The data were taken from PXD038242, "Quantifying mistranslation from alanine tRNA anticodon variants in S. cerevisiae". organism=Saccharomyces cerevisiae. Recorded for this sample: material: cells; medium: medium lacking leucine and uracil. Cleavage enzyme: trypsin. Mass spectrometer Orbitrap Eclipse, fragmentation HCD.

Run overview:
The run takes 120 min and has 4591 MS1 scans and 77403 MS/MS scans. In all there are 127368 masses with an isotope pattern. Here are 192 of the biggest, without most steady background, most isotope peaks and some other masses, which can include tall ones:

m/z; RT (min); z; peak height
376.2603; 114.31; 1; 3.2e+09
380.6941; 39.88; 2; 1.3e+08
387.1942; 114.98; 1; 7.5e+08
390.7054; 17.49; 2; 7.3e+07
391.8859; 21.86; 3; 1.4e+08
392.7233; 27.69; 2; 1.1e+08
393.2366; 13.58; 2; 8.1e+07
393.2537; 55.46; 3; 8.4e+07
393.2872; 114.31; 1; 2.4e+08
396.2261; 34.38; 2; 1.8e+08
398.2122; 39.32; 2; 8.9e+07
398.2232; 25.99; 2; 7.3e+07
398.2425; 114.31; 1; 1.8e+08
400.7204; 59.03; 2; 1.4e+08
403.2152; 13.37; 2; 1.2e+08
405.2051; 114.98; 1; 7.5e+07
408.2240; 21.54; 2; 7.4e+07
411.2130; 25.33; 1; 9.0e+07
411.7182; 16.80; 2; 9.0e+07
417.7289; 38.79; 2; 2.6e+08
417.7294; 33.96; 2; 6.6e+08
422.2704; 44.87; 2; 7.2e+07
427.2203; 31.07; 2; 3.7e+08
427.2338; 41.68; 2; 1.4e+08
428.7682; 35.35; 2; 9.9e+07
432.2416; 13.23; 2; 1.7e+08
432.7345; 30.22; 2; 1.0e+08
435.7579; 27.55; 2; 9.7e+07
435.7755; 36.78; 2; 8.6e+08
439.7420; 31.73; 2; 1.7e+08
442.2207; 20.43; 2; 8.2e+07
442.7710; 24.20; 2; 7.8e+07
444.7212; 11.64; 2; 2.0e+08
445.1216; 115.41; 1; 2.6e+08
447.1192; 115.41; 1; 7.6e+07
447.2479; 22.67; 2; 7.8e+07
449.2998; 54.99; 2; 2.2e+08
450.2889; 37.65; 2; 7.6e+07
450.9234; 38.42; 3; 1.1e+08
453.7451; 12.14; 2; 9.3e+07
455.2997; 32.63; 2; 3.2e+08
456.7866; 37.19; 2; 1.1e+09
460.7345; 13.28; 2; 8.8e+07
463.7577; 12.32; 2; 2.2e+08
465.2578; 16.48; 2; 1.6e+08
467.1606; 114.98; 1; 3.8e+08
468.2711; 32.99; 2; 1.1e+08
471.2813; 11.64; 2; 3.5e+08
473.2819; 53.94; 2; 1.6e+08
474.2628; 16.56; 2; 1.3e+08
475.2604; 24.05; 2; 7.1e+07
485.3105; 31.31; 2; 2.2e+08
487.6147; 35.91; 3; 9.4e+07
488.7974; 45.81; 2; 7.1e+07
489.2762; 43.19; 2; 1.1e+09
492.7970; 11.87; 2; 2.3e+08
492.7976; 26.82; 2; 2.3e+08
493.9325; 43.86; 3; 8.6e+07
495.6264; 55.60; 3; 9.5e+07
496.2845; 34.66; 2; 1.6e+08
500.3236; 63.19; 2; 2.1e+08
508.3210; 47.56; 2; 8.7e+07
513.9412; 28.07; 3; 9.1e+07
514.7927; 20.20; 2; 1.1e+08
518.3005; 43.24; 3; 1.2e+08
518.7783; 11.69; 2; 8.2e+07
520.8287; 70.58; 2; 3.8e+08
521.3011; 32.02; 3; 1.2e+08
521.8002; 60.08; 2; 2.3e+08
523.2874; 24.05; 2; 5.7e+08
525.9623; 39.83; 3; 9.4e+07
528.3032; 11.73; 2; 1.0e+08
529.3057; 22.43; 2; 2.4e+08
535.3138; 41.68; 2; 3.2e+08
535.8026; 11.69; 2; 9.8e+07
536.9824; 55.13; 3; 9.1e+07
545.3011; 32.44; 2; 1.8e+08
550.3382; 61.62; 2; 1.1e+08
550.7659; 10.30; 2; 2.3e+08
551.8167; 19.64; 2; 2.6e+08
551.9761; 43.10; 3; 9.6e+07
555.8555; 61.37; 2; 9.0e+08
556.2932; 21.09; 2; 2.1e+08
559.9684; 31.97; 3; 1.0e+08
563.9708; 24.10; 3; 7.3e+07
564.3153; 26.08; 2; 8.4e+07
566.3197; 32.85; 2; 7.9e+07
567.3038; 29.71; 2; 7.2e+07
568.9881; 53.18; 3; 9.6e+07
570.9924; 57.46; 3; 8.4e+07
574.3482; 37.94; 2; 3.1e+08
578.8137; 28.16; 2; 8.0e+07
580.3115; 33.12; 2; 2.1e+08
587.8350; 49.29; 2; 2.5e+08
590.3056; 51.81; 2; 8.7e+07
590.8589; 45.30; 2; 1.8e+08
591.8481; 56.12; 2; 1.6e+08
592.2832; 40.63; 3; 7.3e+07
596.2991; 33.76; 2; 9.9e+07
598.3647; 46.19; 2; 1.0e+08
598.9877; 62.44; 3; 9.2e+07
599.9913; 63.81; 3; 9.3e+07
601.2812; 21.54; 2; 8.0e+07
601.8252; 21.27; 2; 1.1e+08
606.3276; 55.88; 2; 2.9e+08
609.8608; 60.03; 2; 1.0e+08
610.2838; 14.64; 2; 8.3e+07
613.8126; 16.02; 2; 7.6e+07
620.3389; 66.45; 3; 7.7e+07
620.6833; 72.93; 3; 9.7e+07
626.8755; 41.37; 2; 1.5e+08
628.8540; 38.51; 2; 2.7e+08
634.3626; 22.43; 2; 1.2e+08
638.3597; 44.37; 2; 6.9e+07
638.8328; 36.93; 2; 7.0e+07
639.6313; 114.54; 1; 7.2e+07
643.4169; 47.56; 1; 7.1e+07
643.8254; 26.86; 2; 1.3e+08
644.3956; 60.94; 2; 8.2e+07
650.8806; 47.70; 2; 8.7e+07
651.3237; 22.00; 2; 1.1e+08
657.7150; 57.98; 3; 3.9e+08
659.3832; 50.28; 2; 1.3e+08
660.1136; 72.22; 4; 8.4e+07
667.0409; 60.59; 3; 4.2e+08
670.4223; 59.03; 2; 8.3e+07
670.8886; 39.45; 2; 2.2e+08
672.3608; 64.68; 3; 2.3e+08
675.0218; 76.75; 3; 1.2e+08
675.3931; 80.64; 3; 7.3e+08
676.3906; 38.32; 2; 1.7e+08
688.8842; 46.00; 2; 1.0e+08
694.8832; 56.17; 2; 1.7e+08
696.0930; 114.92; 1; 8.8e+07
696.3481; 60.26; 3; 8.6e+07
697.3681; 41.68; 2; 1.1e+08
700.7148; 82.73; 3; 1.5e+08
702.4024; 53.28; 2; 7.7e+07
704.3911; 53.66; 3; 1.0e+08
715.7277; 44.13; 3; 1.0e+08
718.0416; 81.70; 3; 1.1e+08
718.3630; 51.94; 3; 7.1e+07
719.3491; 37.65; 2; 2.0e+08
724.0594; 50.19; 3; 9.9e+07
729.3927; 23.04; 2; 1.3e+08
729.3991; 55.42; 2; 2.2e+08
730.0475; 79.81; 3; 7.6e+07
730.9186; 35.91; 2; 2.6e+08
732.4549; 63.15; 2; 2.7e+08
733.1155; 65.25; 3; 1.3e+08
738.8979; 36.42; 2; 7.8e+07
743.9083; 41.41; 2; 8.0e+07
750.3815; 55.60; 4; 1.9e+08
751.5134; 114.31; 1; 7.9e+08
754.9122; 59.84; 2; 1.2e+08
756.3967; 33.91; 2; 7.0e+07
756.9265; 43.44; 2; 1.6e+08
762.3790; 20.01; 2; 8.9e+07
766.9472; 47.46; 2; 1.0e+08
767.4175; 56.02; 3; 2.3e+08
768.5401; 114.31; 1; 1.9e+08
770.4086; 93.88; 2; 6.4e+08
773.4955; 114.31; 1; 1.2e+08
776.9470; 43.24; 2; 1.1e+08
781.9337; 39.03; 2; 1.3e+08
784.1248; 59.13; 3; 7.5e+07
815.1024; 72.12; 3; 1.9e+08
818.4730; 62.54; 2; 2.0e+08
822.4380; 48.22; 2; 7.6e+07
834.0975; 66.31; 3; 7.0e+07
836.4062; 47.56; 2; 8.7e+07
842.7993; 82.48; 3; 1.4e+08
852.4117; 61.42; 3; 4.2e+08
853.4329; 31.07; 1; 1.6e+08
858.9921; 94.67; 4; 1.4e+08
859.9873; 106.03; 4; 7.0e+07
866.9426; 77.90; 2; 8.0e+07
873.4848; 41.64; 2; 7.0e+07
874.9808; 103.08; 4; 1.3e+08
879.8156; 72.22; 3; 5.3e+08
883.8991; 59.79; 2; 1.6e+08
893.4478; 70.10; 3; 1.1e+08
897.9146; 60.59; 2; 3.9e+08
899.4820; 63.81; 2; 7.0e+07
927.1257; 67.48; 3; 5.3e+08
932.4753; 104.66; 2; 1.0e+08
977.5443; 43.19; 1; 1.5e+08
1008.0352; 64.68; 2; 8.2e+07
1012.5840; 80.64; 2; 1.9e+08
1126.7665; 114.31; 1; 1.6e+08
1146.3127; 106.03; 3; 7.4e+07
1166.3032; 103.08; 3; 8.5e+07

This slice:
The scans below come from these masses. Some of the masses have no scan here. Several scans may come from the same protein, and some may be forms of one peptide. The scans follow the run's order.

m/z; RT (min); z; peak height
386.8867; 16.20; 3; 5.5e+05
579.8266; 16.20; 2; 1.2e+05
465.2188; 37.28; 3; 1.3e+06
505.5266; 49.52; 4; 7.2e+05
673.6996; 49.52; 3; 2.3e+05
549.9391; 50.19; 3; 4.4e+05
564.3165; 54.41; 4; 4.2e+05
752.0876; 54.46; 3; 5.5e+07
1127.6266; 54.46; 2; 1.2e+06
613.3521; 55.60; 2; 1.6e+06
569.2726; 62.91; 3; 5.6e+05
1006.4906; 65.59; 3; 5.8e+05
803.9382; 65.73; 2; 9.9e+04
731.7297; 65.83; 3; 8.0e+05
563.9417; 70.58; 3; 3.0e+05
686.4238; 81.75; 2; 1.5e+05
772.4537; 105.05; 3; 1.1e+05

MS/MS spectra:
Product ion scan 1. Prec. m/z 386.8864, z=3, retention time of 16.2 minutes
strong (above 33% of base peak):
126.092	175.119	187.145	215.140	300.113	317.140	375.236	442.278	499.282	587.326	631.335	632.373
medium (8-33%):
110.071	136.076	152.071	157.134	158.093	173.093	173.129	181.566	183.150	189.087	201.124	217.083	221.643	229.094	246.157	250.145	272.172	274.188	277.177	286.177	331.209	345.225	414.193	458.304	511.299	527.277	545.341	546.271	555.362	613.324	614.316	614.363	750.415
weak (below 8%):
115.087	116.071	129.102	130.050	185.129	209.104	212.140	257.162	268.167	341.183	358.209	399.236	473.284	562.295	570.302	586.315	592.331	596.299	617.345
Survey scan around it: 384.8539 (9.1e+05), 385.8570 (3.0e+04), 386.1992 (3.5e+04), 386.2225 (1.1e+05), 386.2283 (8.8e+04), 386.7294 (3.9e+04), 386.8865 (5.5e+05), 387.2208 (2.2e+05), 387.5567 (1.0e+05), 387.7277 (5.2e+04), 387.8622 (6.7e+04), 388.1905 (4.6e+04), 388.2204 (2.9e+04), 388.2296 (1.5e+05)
Suggested sequence: C(+57.02)RPISK(+42.01)TVR
Conf.: 99%
Labelled peaks:
175.119 → y1
126.092 → immonium K(ac)-NH3
375.236 → y3
317.140 → b2
300.113 → b2-NH3
499.282 → a4
632.373 → y5
545.341 → y4
274.188 → y2
527.277 → b4
414.193 → b3
158.093 → y1-NH3
614.363 → y5-H2O
257.162 → y2-NH3
596.299 → b5-H2O
358.209 → y3-NH3

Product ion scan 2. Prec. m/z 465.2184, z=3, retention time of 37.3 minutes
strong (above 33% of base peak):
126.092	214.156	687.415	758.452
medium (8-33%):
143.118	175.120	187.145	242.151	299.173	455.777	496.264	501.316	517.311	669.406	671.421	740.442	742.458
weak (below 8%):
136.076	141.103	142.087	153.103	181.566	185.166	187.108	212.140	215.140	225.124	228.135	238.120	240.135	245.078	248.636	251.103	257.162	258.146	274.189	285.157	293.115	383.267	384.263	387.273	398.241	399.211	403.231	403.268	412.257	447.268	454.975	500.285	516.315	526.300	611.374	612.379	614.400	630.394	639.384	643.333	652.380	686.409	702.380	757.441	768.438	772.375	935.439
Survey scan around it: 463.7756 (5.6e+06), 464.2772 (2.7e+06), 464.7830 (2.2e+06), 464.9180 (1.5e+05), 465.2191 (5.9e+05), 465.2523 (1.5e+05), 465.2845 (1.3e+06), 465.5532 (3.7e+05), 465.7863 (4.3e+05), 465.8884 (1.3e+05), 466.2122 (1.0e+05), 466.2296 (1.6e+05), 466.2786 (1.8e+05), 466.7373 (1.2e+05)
Suggested sequence: TLEDYEFPSHR
Conf.: 90%
Labelled peaks:
175.120 → y1
496.264 → y4
187.145 → a2
643.333 → y5
136.076 → immonium Y
772.375 → y6
399.211 → y3
215.140 → b2
248.636 → y4^2
935.439 → y7

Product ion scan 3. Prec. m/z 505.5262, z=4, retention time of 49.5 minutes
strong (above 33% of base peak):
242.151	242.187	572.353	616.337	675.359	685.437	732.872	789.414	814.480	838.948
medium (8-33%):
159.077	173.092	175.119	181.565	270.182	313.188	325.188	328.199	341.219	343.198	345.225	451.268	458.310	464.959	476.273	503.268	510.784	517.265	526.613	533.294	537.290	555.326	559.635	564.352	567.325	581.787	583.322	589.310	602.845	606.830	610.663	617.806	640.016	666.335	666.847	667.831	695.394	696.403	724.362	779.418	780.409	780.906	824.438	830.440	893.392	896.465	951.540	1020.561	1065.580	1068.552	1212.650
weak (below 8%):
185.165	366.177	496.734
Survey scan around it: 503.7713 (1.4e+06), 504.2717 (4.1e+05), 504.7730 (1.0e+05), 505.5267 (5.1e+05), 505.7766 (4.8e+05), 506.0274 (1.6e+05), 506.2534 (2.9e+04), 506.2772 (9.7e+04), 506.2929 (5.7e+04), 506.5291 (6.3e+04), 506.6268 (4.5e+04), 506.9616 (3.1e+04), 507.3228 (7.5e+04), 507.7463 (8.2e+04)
Suggested sequence: TAK(+42.01)VLDHFNHEINIK(+42.01)R
Conf.: 90%
Labelled peaks:
572.353 → y4
685.437 → y5
789.414 → y12^2
242.187 → int K(+42.01)V-CO
838.948 → y13^2
242.151 → int AK(+42.01)
814.480 → y6
675.359 → y10^2
616.337 → y14^3
732.872 → y11^2
458.310 → y3
175.119 → y1
345.225 → y2
1065.580 → y8
780.906 → y12-NH3^2
343.198 → b3
270.182 → int K(+42.01)V
640.016 → y15^3
951.540 → y7
173.092 → b2
606.830 → y9^2
830.440 → y13-NH3^2
476.273 → y7^2
1068.552 → b9
341.219 → int AK(+42.01)V
667.831 → b11^2
325.188 → b3-H2O
526.613 → y12^3
1212.650 → y9
666.847 → y10-NH3^2
559.635 → y13^3
780.409 → y12-H2O^2
533.294 → y8^2
555.326 → y4-NH3
328.199 → y2-NH3
366.177 → int LDH

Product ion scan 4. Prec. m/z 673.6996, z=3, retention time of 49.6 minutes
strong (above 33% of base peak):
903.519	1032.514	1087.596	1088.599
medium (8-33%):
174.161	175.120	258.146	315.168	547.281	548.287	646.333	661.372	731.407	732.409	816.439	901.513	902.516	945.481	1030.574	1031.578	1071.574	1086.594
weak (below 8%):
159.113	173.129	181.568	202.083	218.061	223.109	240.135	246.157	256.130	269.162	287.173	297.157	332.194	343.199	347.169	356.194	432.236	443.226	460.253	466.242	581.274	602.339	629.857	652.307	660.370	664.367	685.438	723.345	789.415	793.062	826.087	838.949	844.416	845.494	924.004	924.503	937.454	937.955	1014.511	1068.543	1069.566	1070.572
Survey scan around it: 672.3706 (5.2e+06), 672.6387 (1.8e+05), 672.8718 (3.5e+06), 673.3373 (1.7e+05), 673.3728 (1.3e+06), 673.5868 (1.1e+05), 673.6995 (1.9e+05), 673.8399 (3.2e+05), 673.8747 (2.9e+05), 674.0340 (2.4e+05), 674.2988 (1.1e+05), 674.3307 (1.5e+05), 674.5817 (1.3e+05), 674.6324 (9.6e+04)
Suggested sequence: TAK(+42.01)VLDHFNHEINIK(+42.01)R
Conf.: 40%
Labelled peaks:
175.120 → y1
838.949 → y13^2
789.415 → y12^2
924.503 → y14^2+i
924.004 → y14^2
685.438 → y5
343.199 → b3
1068.543 → b9

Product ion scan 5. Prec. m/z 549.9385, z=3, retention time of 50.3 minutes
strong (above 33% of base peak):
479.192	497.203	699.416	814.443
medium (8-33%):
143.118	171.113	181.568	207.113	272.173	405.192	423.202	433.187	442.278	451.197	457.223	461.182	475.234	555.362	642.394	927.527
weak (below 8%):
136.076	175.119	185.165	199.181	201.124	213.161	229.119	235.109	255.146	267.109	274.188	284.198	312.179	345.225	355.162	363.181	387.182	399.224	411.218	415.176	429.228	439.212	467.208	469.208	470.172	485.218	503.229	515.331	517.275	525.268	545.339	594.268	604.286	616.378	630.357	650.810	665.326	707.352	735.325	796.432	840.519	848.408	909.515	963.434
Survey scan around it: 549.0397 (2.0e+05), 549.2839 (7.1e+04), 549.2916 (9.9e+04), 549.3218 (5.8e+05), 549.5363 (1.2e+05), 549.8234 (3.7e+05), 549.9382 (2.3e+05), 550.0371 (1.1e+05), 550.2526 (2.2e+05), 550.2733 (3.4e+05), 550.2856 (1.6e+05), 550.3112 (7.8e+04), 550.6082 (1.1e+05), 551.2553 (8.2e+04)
Suggested sequence: SFLLSHDIMYEHR
Conf.: 90%
Labelled peaks:
207.113 → a2
175.119 → y1
594.268 → y9^2
707.352 → y11^2
650.810 → y10^2
604.286 → y4
963.434 → y7
735.325 → y5
312.179 → y2
136.076 → immonium Y
848.408 → y6
235.109 → b2

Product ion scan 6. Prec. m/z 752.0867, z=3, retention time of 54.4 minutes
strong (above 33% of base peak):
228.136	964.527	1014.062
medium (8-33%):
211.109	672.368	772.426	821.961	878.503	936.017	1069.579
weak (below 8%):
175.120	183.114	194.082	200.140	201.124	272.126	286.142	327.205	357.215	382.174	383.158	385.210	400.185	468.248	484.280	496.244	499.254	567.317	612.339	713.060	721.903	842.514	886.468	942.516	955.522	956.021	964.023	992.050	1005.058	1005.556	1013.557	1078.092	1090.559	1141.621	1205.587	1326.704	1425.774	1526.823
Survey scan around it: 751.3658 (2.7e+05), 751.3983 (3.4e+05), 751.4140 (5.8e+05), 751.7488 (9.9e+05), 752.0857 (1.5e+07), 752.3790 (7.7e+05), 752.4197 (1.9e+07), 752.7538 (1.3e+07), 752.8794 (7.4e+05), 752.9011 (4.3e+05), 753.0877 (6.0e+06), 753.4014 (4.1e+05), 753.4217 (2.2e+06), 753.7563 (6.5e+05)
Suggested sequence: VQVGDIVTVGQC(+57.02)RPISK(+42.01)TVR
Conf.: 99%
Labelled peaks:
1014.062 → y18^2
964.527 → y17^2
228.136 → b2
821.961 → y14^2
878.503 → y15^2
772.426 → y13^2
211.109 → b2-NH3
936.017 → y16^2
1069.579 → y19-NH3^2
672.368 → y11^2
721.903 → y12^2
1326.704 → y11-NH3
842.514 → y7
200.140 → a2
327.205 → b3
175.120 → y1
1005.556 → y18-NH3^2
272.126 → int VGD
385.210 → int VGDI
357.215 → int VTVG
1526.823 → y13-NH3
956.021 → y17-NH3^2
1078.092 → y19^2
183.114 → int VT-H2O
1005.058 → y18-H2O^2
499.254 → b5
286.142 → int GDI
1425.774 → y12-NH3
612.339 → b6
1141.621 → y9-NH3
955.522 → y17-H2O^2
400.185 → int QVGD
201.124 → int VT

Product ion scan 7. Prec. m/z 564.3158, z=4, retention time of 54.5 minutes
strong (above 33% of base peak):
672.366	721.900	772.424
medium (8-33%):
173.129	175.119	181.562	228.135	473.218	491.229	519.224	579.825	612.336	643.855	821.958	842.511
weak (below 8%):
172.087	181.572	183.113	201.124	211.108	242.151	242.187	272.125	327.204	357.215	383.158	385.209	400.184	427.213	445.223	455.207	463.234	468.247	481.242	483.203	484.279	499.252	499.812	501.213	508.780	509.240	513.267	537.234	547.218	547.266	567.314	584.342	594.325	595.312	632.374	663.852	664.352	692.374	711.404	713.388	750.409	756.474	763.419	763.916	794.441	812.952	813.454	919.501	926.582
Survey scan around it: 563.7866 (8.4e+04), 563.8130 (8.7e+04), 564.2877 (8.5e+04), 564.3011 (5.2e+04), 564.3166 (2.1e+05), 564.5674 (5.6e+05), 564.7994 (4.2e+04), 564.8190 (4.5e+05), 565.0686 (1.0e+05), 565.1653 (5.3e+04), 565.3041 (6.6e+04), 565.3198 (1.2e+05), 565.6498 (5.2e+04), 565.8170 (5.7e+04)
The same neutral mass as scan 6, in a different charge state and at about the same time. Shared peaks include that scan's b5, b6, y1, y7, y11^2, y12^2, y13^2 and y14^2.
Suggested sequence: VQVGDIVTVGQC(+57.02)RPISK(+42.01)TVR
Conf.: 99%
Labelled peaks:
672.366 → y11^2
772.424 → y13^2
721.900 → y12^2
612.336 → b6
228.135 → b2
643.855 → y10^2
173.129 → int VT-CO
579.825 → y9^2
175.119 → y1
842.511 → y7
821.958 → y14^2
499.252 → b5
201.124 → int VT
584.342 → a6
385.209 → int VGDI
813.454 → y14-H2O^2+i
794.441 → b8-H2O
357.215 → int VTVG
272.125 → int VGD
632.374 → y5
812.952 → y14-H2O^2
711.404 → b7
664.352 → y11-NH3^2+i
499.812 → y8^2
663.852 → y11-NH3^2
211.108 → b2-NH3
400.184 → int QVGD
763.916 → y13-NH3^2
481.242 → b5-H2O
183.113 → int VT-H2O
327.204 → b3
763.419 → y13-H2O^2
595.312 → b6-NH3
713.388 → y12-NH3^2
594.325 → b6-H2O

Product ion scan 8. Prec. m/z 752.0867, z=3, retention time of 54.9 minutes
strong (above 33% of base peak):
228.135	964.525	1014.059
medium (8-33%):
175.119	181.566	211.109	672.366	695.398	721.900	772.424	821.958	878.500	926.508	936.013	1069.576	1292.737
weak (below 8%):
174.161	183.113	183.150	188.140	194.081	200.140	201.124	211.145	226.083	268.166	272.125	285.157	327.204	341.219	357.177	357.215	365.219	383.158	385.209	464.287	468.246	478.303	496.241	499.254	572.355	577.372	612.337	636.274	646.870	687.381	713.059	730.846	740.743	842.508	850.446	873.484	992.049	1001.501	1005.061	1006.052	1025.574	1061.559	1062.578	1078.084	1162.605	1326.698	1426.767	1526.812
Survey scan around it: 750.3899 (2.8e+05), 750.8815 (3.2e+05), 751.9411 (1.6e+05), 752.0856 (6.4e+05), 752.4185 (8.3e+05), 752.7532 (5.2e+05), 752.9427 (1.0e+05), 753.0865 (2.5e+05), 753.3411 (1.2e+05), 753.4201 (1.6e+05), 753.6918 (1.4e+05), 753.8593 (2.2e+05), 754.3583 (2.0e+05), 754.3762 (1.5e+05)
Same precursor as scan 6. The peaks in common include scan 6's y12^2, y13^2, y14^2, y15^2, y16^2, y17^2, y18^2 and y19^2.
Suggested sequence: VQVGDIVTVGQC(+57.02)RPISK(+42.01)TVR
Conf.: 99%
Labelled peaks:
1014.059 → y18^2
964.525 → y17^2
228.135 → b2
821.958 → y14^2
878.500 → y15^2
772.424 → y13^2
211.109 → b2-NH3
936.013 → y16^2
672.366 → y11^2
1069.576 → y19-NH3^2
175.119 → y1
721.900 → y12^2
327.204 → b3
1326.698 → y11-NH3
200.140 → a2
183.150 → int PI-CO
385.209 → int VGDI
183.113 → int VT-H2O
842.508 → y7
357.215 → int VTVG
1526.812 → y13-NH3
211.145 → int PI
499.254 → b5
272.125 → int VGD
1078.084 → y19^2
201.124 → int VT
612.337 → b6
1005.061 → y18-H2O^2
285.157 → int QVG

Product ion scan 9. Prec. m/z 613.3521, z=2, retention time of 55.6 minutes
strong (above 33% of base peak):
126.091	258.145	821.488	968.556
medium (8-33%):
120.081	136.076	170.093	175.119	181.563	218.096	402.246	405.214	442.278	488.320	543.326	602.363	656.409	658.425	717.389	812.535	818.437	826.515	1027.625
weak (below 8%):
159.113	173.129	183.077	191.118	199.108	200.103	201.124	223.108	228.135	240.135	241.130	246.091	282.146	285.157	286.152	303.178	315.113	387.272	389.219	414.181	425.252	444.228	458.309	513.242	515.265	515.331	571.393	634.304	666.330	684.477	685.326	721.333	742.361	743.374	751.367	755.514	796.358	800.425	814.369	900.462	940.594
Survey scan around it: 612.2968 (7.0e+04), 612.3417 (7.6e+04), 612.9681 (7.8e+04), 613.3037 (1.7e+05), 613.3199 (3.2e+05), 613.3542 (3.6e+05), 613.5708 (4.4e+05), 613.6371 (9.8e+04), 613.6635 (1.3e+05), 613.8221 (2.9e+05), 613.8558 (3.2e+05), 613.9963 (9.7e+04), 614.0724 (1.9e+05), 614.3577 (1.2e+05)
Suggested sequence: SK(+42.01)FYK(+42.01)TLVR
Conf.: 90%
Labelled peaks:
968.556 → y7
126.091 → immonium K(ac)-NH3
821.488 → y6
258.145 → b2
402.246 → y6-H2O^2
175.119 → y1
136.076 → immonium Y
658.425 → y5
488.320 → y4
405.214 → b3
120.081 → immonium F
387.272 → y3
240.135 → b2-H2O

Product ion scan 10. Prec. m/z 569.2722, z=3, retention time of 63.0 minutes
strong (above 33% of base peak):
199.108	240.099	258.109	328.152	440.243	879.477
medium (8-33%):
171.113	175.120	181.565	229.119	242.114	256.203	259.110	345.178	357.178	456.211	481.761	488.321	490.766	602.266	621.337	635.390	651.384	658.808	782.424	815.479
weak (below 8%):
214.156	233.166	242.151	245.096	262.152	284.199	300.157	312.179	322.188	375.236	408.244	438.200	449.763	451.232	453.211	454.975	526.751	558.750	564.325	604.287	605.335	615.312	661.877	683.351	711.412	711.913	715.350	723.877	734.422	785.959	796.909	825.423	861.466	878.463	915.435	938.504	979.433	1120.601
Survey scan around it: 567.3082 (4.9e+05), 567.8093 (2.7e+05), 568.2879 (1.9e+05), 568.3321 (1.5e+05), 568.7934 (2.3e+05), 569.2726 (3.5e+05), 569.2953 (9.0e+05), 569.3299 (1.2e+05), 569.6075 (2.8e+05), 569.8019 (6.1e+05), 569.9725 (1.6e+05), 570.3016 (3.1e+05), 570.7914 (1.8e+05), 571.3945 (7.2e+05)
Suggested sequence: (+42.01)-SFLLSHDIM(+15.99)YEHR
Conf.: 35%
Labelled peaks:
259.110 → b2-H2O
175.120 → y1
602.266 → y9^2
658.808 → y10^2
558.750 → y8^2
715.350 → y11^2
604.287 → y4
979.433 → y7
312.179 → y2
683.351 → y11-CH4SO^2
526.751 → y8-CH4SO^2
915.435 → y7-CH4SO

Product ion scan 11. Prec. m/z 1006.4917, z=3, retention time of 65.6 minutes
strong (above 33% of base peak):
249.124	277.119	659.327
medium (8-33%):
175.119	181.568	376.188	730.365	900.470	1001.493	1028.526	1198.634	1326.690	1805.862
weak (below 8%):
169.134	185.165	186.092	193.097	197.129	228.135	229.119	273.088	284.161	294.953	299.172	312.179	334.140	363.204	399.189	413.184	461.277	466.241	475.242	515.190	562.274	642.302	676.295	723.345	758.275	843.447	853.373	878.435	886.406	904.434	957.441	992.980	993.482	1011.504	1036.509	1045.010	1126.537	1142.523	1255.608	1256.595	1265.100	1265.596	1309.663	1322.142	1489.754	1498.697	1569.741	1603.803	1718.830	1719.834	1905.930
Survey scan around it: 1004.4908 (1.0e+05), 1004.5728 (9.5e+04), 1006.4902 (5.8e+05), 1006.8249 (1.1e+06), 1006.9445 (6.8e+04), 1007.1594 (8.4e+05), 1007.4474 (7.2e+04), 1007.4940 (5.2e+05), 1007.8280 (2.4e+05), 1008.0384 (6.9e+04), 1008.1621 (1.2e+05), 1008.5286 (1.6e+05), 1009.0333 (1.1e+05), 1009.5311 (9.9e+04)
Suggested sequence: FEVIGGYYSPVSDNYQK(+42.01)QGLAPSYHR
Conf.: 99%
Labelled peaks:
277.119 → b2
659.327 → y5
249.124 → a2
730.365 → y6
376.188 → b3
900.470 → y8
1028.526 → y9
1198.634 → y10
1805.862 → y15
175.119 → y1
1326.690 → y11
1001.493 → y17^2
1603.803 → y13
1719.834 → y14+i
1489.754 → y12
843.447 → y7
1265.596 → y22^2+i
475.242 → y3
312.179 → y2
1045.010 → y18^2
1011.504 → y9-NH3
993.482 → y17-NH3^2+i
676.295 → int PVSDNY
169.134 → int PV-CO
562.274 → y4
1718.830 → y14
1309.663 → y11-NH3
642.302 → y5-NH3
229.119 → int EV
399.189 → int PVSD
992.980 → y17-NH3^2
1265.100 → y22^2
284.161 → int SPV
299.172 → int QK(+42.01)
1126.537 → y19^2
228.135 → int IGG
197.129 → int PV

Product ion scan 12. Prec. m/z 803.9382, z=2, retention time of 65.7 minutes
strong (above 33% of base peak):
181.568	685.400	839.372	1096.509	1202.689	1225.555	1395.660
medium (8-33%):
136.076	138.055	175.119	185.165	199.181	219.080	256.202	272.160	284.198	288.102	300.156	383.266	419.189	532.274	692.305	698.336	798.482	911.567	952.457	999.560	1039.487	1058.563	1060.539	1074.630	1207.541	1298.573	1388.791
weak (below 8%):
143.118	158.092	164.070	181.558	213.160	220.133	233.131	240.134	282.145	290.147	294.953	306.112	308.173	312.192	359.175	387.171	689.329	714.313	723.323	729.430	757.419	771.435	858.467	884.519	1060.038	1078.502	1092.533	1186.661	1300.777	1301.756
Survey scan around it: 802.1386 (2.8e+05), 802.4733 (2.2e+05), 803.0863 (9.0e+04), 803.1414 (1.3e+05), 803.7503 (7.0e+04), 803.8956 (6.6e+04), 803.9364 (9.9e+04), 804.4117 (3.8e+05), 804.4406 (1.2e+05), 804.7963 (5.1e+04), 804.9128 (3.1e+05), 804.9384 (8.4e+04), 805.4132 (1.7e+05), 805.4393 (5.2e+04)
Suggested sequence: AM(+15.99)SVQYLLPNSVIR
Conf.: 99%
Labelled peaks:
685.400 → y6
1202.689 → y10
798.482 → y7
1074.630 → y9
175.119 → y1
911.567 → y8
1388.791 → y12
288.102 → b3-H2O
136.076 → immonium Y
219.080 → b2
306.112 → b3
1301.756 → y11
387.171 → b4-H2O
158.092 → y1-NH3
858.467 → b8-CH4SO

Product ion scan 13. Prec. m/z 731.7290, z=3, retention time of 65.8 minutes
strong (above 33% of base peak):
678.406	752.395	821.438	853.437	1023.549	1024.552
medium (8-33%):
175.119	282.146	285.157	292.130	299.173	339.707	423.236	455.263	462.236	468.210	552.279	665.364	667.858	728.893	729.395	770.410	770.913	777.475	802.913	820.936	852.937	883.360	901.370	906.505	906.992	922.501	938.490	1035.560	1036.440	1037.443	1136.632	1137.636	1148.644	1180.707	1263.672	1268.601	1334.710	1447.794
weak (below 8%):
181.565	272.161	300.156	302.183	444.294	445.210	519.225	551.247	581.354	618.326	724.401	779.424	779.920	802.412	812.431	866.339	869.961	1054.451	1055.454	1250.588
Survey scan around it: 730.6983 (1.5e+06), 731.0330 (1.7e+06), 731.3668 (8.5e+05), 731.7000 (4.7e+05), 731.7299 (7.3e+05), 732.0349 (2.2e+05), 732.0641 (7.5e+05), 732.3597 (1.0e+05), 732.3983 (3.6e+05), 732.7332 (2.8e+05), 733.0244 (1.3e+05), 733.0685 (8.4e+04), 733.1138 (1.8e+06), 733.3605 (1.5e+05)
Suggested sequence: GVQK(+42.01)YQIADLEEVPHGIVR
Conf.: 99%
Labelled peaks:
678.406 → y6
1334.710 → y12
1035.560 → y9
1263.672 → y11
777.475 → y7
455.263 → b4
175.119 → y1
1148.644 → y10
285.157 → b3
339.707 → y6^2
667.858 → y12^2
462.236 → int QK(+42.01)Y
1447.794 → y13
779.920 → y14-NH3^2
444.294 → y4
300.156 → int IAD
618.326 → b5
581.354 → y5
869.961 → y15^2
724.401 → y13^2
779.424 → y14-H2O^2

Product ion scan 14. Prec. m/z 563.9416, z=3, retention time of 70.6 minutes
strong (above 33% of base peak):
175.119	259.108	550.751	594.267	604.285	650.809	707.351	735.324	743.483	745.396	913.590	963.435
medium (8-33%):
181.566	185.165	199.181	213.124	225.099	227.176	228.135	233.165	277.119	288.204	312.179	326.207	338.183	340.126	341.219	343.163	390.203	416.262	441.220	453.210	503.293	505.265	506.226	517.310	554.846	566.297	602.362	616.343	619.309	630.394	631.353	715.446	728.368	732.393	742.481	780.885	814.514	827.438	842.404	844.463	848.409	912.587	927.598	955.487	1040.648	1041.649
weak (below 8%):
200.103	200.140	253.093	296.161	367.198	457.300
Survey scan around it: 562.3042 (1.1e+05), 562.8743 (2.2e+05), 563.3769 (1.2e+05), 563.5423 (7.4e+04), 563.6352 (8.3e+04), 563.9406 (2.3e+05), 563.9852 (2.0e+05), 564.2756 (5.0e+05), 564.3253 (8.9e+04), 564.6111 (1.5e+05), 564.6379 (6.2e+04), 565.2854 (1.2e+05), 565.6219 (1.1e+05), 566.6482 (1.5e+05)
Against scan 5, this peptide measures about 42.01 Da heavier. Recurring here: scan 5's y2, y4, y5, y6, y7, y9^2, y10^2 and y11^2. Shifted by that mass: that scan's b2 to 277.119.
Suggested sequence: (+42.01)-SFLLSHDIMYEHR
Conf.: 90%
Labelled peaks:
550.751 → y8^2
175.119 → y1
604.285 → y4
735.324 → y5
259.108 → b2-H2O
594.267 → y9^2
963.435 → y7
707.351 → y11^2
650.809 → y10^2
312.179 → y2
848.409 → y6
842.404 → b7
441.220 → y3
453.210 → int LSHD
340.126 → int SHD
390.203 → b3
780.885 → y12^2
338.183 → int LSH
955.487 → b8
277.119 → b2

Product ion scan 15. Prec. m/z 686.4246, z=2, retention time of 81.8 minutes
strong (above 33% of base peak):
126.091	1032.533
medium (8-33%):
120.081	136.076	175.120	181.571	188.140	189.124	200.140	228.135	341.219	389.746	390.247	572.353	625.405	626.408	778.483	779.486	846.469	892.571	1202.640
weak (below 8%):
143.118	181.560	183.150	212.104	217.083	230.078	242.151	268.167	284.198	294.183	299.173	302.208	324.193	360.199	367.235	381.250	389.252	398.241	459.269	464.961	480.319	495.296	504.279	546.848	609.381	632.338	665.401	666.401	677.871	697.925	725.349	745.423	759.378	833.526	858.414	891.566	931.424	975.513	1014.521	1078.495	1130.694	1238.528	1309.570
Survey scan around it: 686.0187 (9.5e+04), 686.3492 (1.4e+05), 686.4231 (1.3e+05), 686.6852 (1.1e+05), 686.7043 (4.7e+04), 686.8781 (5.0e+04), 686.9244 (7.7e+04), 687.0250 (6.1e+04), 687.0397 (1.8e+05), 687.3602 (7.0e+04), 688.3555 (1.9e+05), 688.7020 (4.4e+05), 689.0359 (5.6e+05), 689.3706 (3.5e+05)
Suggested sequence: LQFLK(+42.01)DVVLVR
Conf.: 60%
Labelled peaks:
126.091 → immonium K(ac)-NH3
175.120 → y1
120.081 → immonium F
1130.694 → y9
143.118 → immonium K(ac)
242.151 → b2

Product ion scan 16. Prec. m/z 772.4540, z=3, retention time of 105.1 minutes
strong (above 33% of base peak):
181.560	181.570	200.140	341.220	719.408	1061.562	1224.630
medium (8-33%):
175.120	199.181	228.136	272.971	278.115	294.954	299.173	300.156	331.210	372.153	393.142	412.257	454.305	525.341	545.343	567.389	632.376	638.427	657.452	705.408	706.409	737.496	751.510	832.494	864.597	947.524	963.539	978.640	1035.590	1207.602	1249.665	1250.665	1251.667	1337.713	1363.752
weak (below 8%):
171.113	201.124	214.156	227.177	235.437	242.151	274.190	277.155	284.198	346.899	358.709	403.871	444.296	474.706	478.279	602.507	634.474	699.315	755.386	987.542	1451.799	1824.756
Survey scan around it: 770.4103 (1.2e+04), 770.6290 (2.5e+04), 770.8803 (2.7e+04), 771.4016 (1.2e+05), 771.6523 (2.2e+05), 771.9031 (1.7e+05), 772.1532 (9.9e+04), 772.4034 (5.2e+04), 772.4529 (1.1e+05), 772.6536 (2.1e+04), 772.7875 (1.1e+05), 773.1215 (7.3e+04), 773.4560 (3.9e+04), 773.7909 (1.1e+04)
Suggested sequence: NILIIK(+42.01)QLIYNDISSTK(+42.01)VR
Conf.: 90%
Labelled peaks:
719.408 → y6
200.140 → a2
341.220 → b3
1224.630 → y10
1061.562 → y9
832.494 → y7
412.257 → int IK(+42.01)Q
175.120 → y1
978.640 → b8
228.136 → b2
454.305 → b4
947.524 → y8
632.376 → y5
393.142 → int YND
299.173 → int K(+42.01)Q
1337.713 → y11
737.496 → b6
1207.602 → y10-NH3
567.389 → b5
278.115 → int YN
525.341 → int IIK(+42.01)Q
545.343 → y4
199.181 → int IL-CO
444.296 → y3
284.198 → int IK(+42.01)
201.124 → int IS
242.151 → int QL
274.190 → y2
277.155 → int IY
214.156 → int QL-CO
227.177 → int IL

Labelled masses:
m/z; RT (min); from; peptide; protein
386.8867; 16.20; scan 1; C(+57.02)RPISK(+42.01)TVR; RPS11A
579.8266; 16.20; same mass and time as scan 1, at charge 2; C(+57.02)RPISK(+42.01)TVR; RPS11A
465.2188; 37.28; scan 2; TLEDYEFPSHR; NMA1
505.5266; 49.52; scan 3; TAK(+42.01)VLDHFNHEINIK(+42.01)R; NMA1 (or a close relative)
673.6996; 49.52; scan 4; TAK(+42.01)VLDHFNHEINIK(+42.01)R (only a guess); NMA1 (or a close relative), if the peptide is right
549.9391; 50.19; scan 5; SFLLSHDIMYEHR; NMA1 (or a close relative)
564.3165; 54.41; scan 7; VQVGDIVTVGQC(+57.02)RPISK(+42.01)TVR; RPS11A
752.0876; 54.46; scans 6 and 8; VQVGDIVTVGQC(+57.02)RPISK(+42.01)TVR; RPS11A
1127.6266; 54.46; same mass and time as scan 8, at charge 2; VQVGDIVTVGQC(+57.02)RPISK(+42.01)TVR; RPS11A
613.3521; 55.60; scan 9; SK(+42.01)FYK(+42.01)TLVR; PSY2
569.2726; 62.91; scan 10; (+42.01)-SFLLSHDIM(+15.99)YEHR (only a guess); NMA1 (or a close relative), if the peptide is right
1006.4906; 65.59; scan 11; FEVIGGYYSPVSDNYQK(+42.01)QGLAPSYHR; NMA1
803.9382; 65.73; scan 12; AM(+15.99)SVQYLLPNSVIR; NMA1
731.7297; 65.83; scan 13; GVQK(+42.01)YQIADLEEVPHGIVR; NMA1
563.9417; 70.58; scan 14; (+42.01)-SFLLSHDIMYEHR; NMA1 (or a close relative)
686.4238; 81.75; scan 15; LQFLK(+42.01)DVVLVR (uncertain); PSY2, if the peptide is right
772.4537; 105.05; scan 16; NILIIK(+42.01)QLIYNDISSTK(+42.01)VR; NMA1 (or a close relative)

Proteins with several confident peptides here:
- Scans 1, 6, 7 and 8: 2 peptides of Small ribosomal subunit protein uS17A (RPS11A, P0CX47). These scans cover residues 117-136 of its 156 residues.
- Scans 2, 3, 5, 11, 12, 13, 14 and 16: 7 peptides of Nicotinamide/nicotinic acid mononucleotide adenylyltransferase 1 (NMA1, Q06178). These scans cover residues 121-139, 143-153, 198-223, 253-268, 327-339, 341-359 and 365-378 of its 401 residues. 3 of the peptides could also come from a close relative. Scans 4 and 10 may belong here too.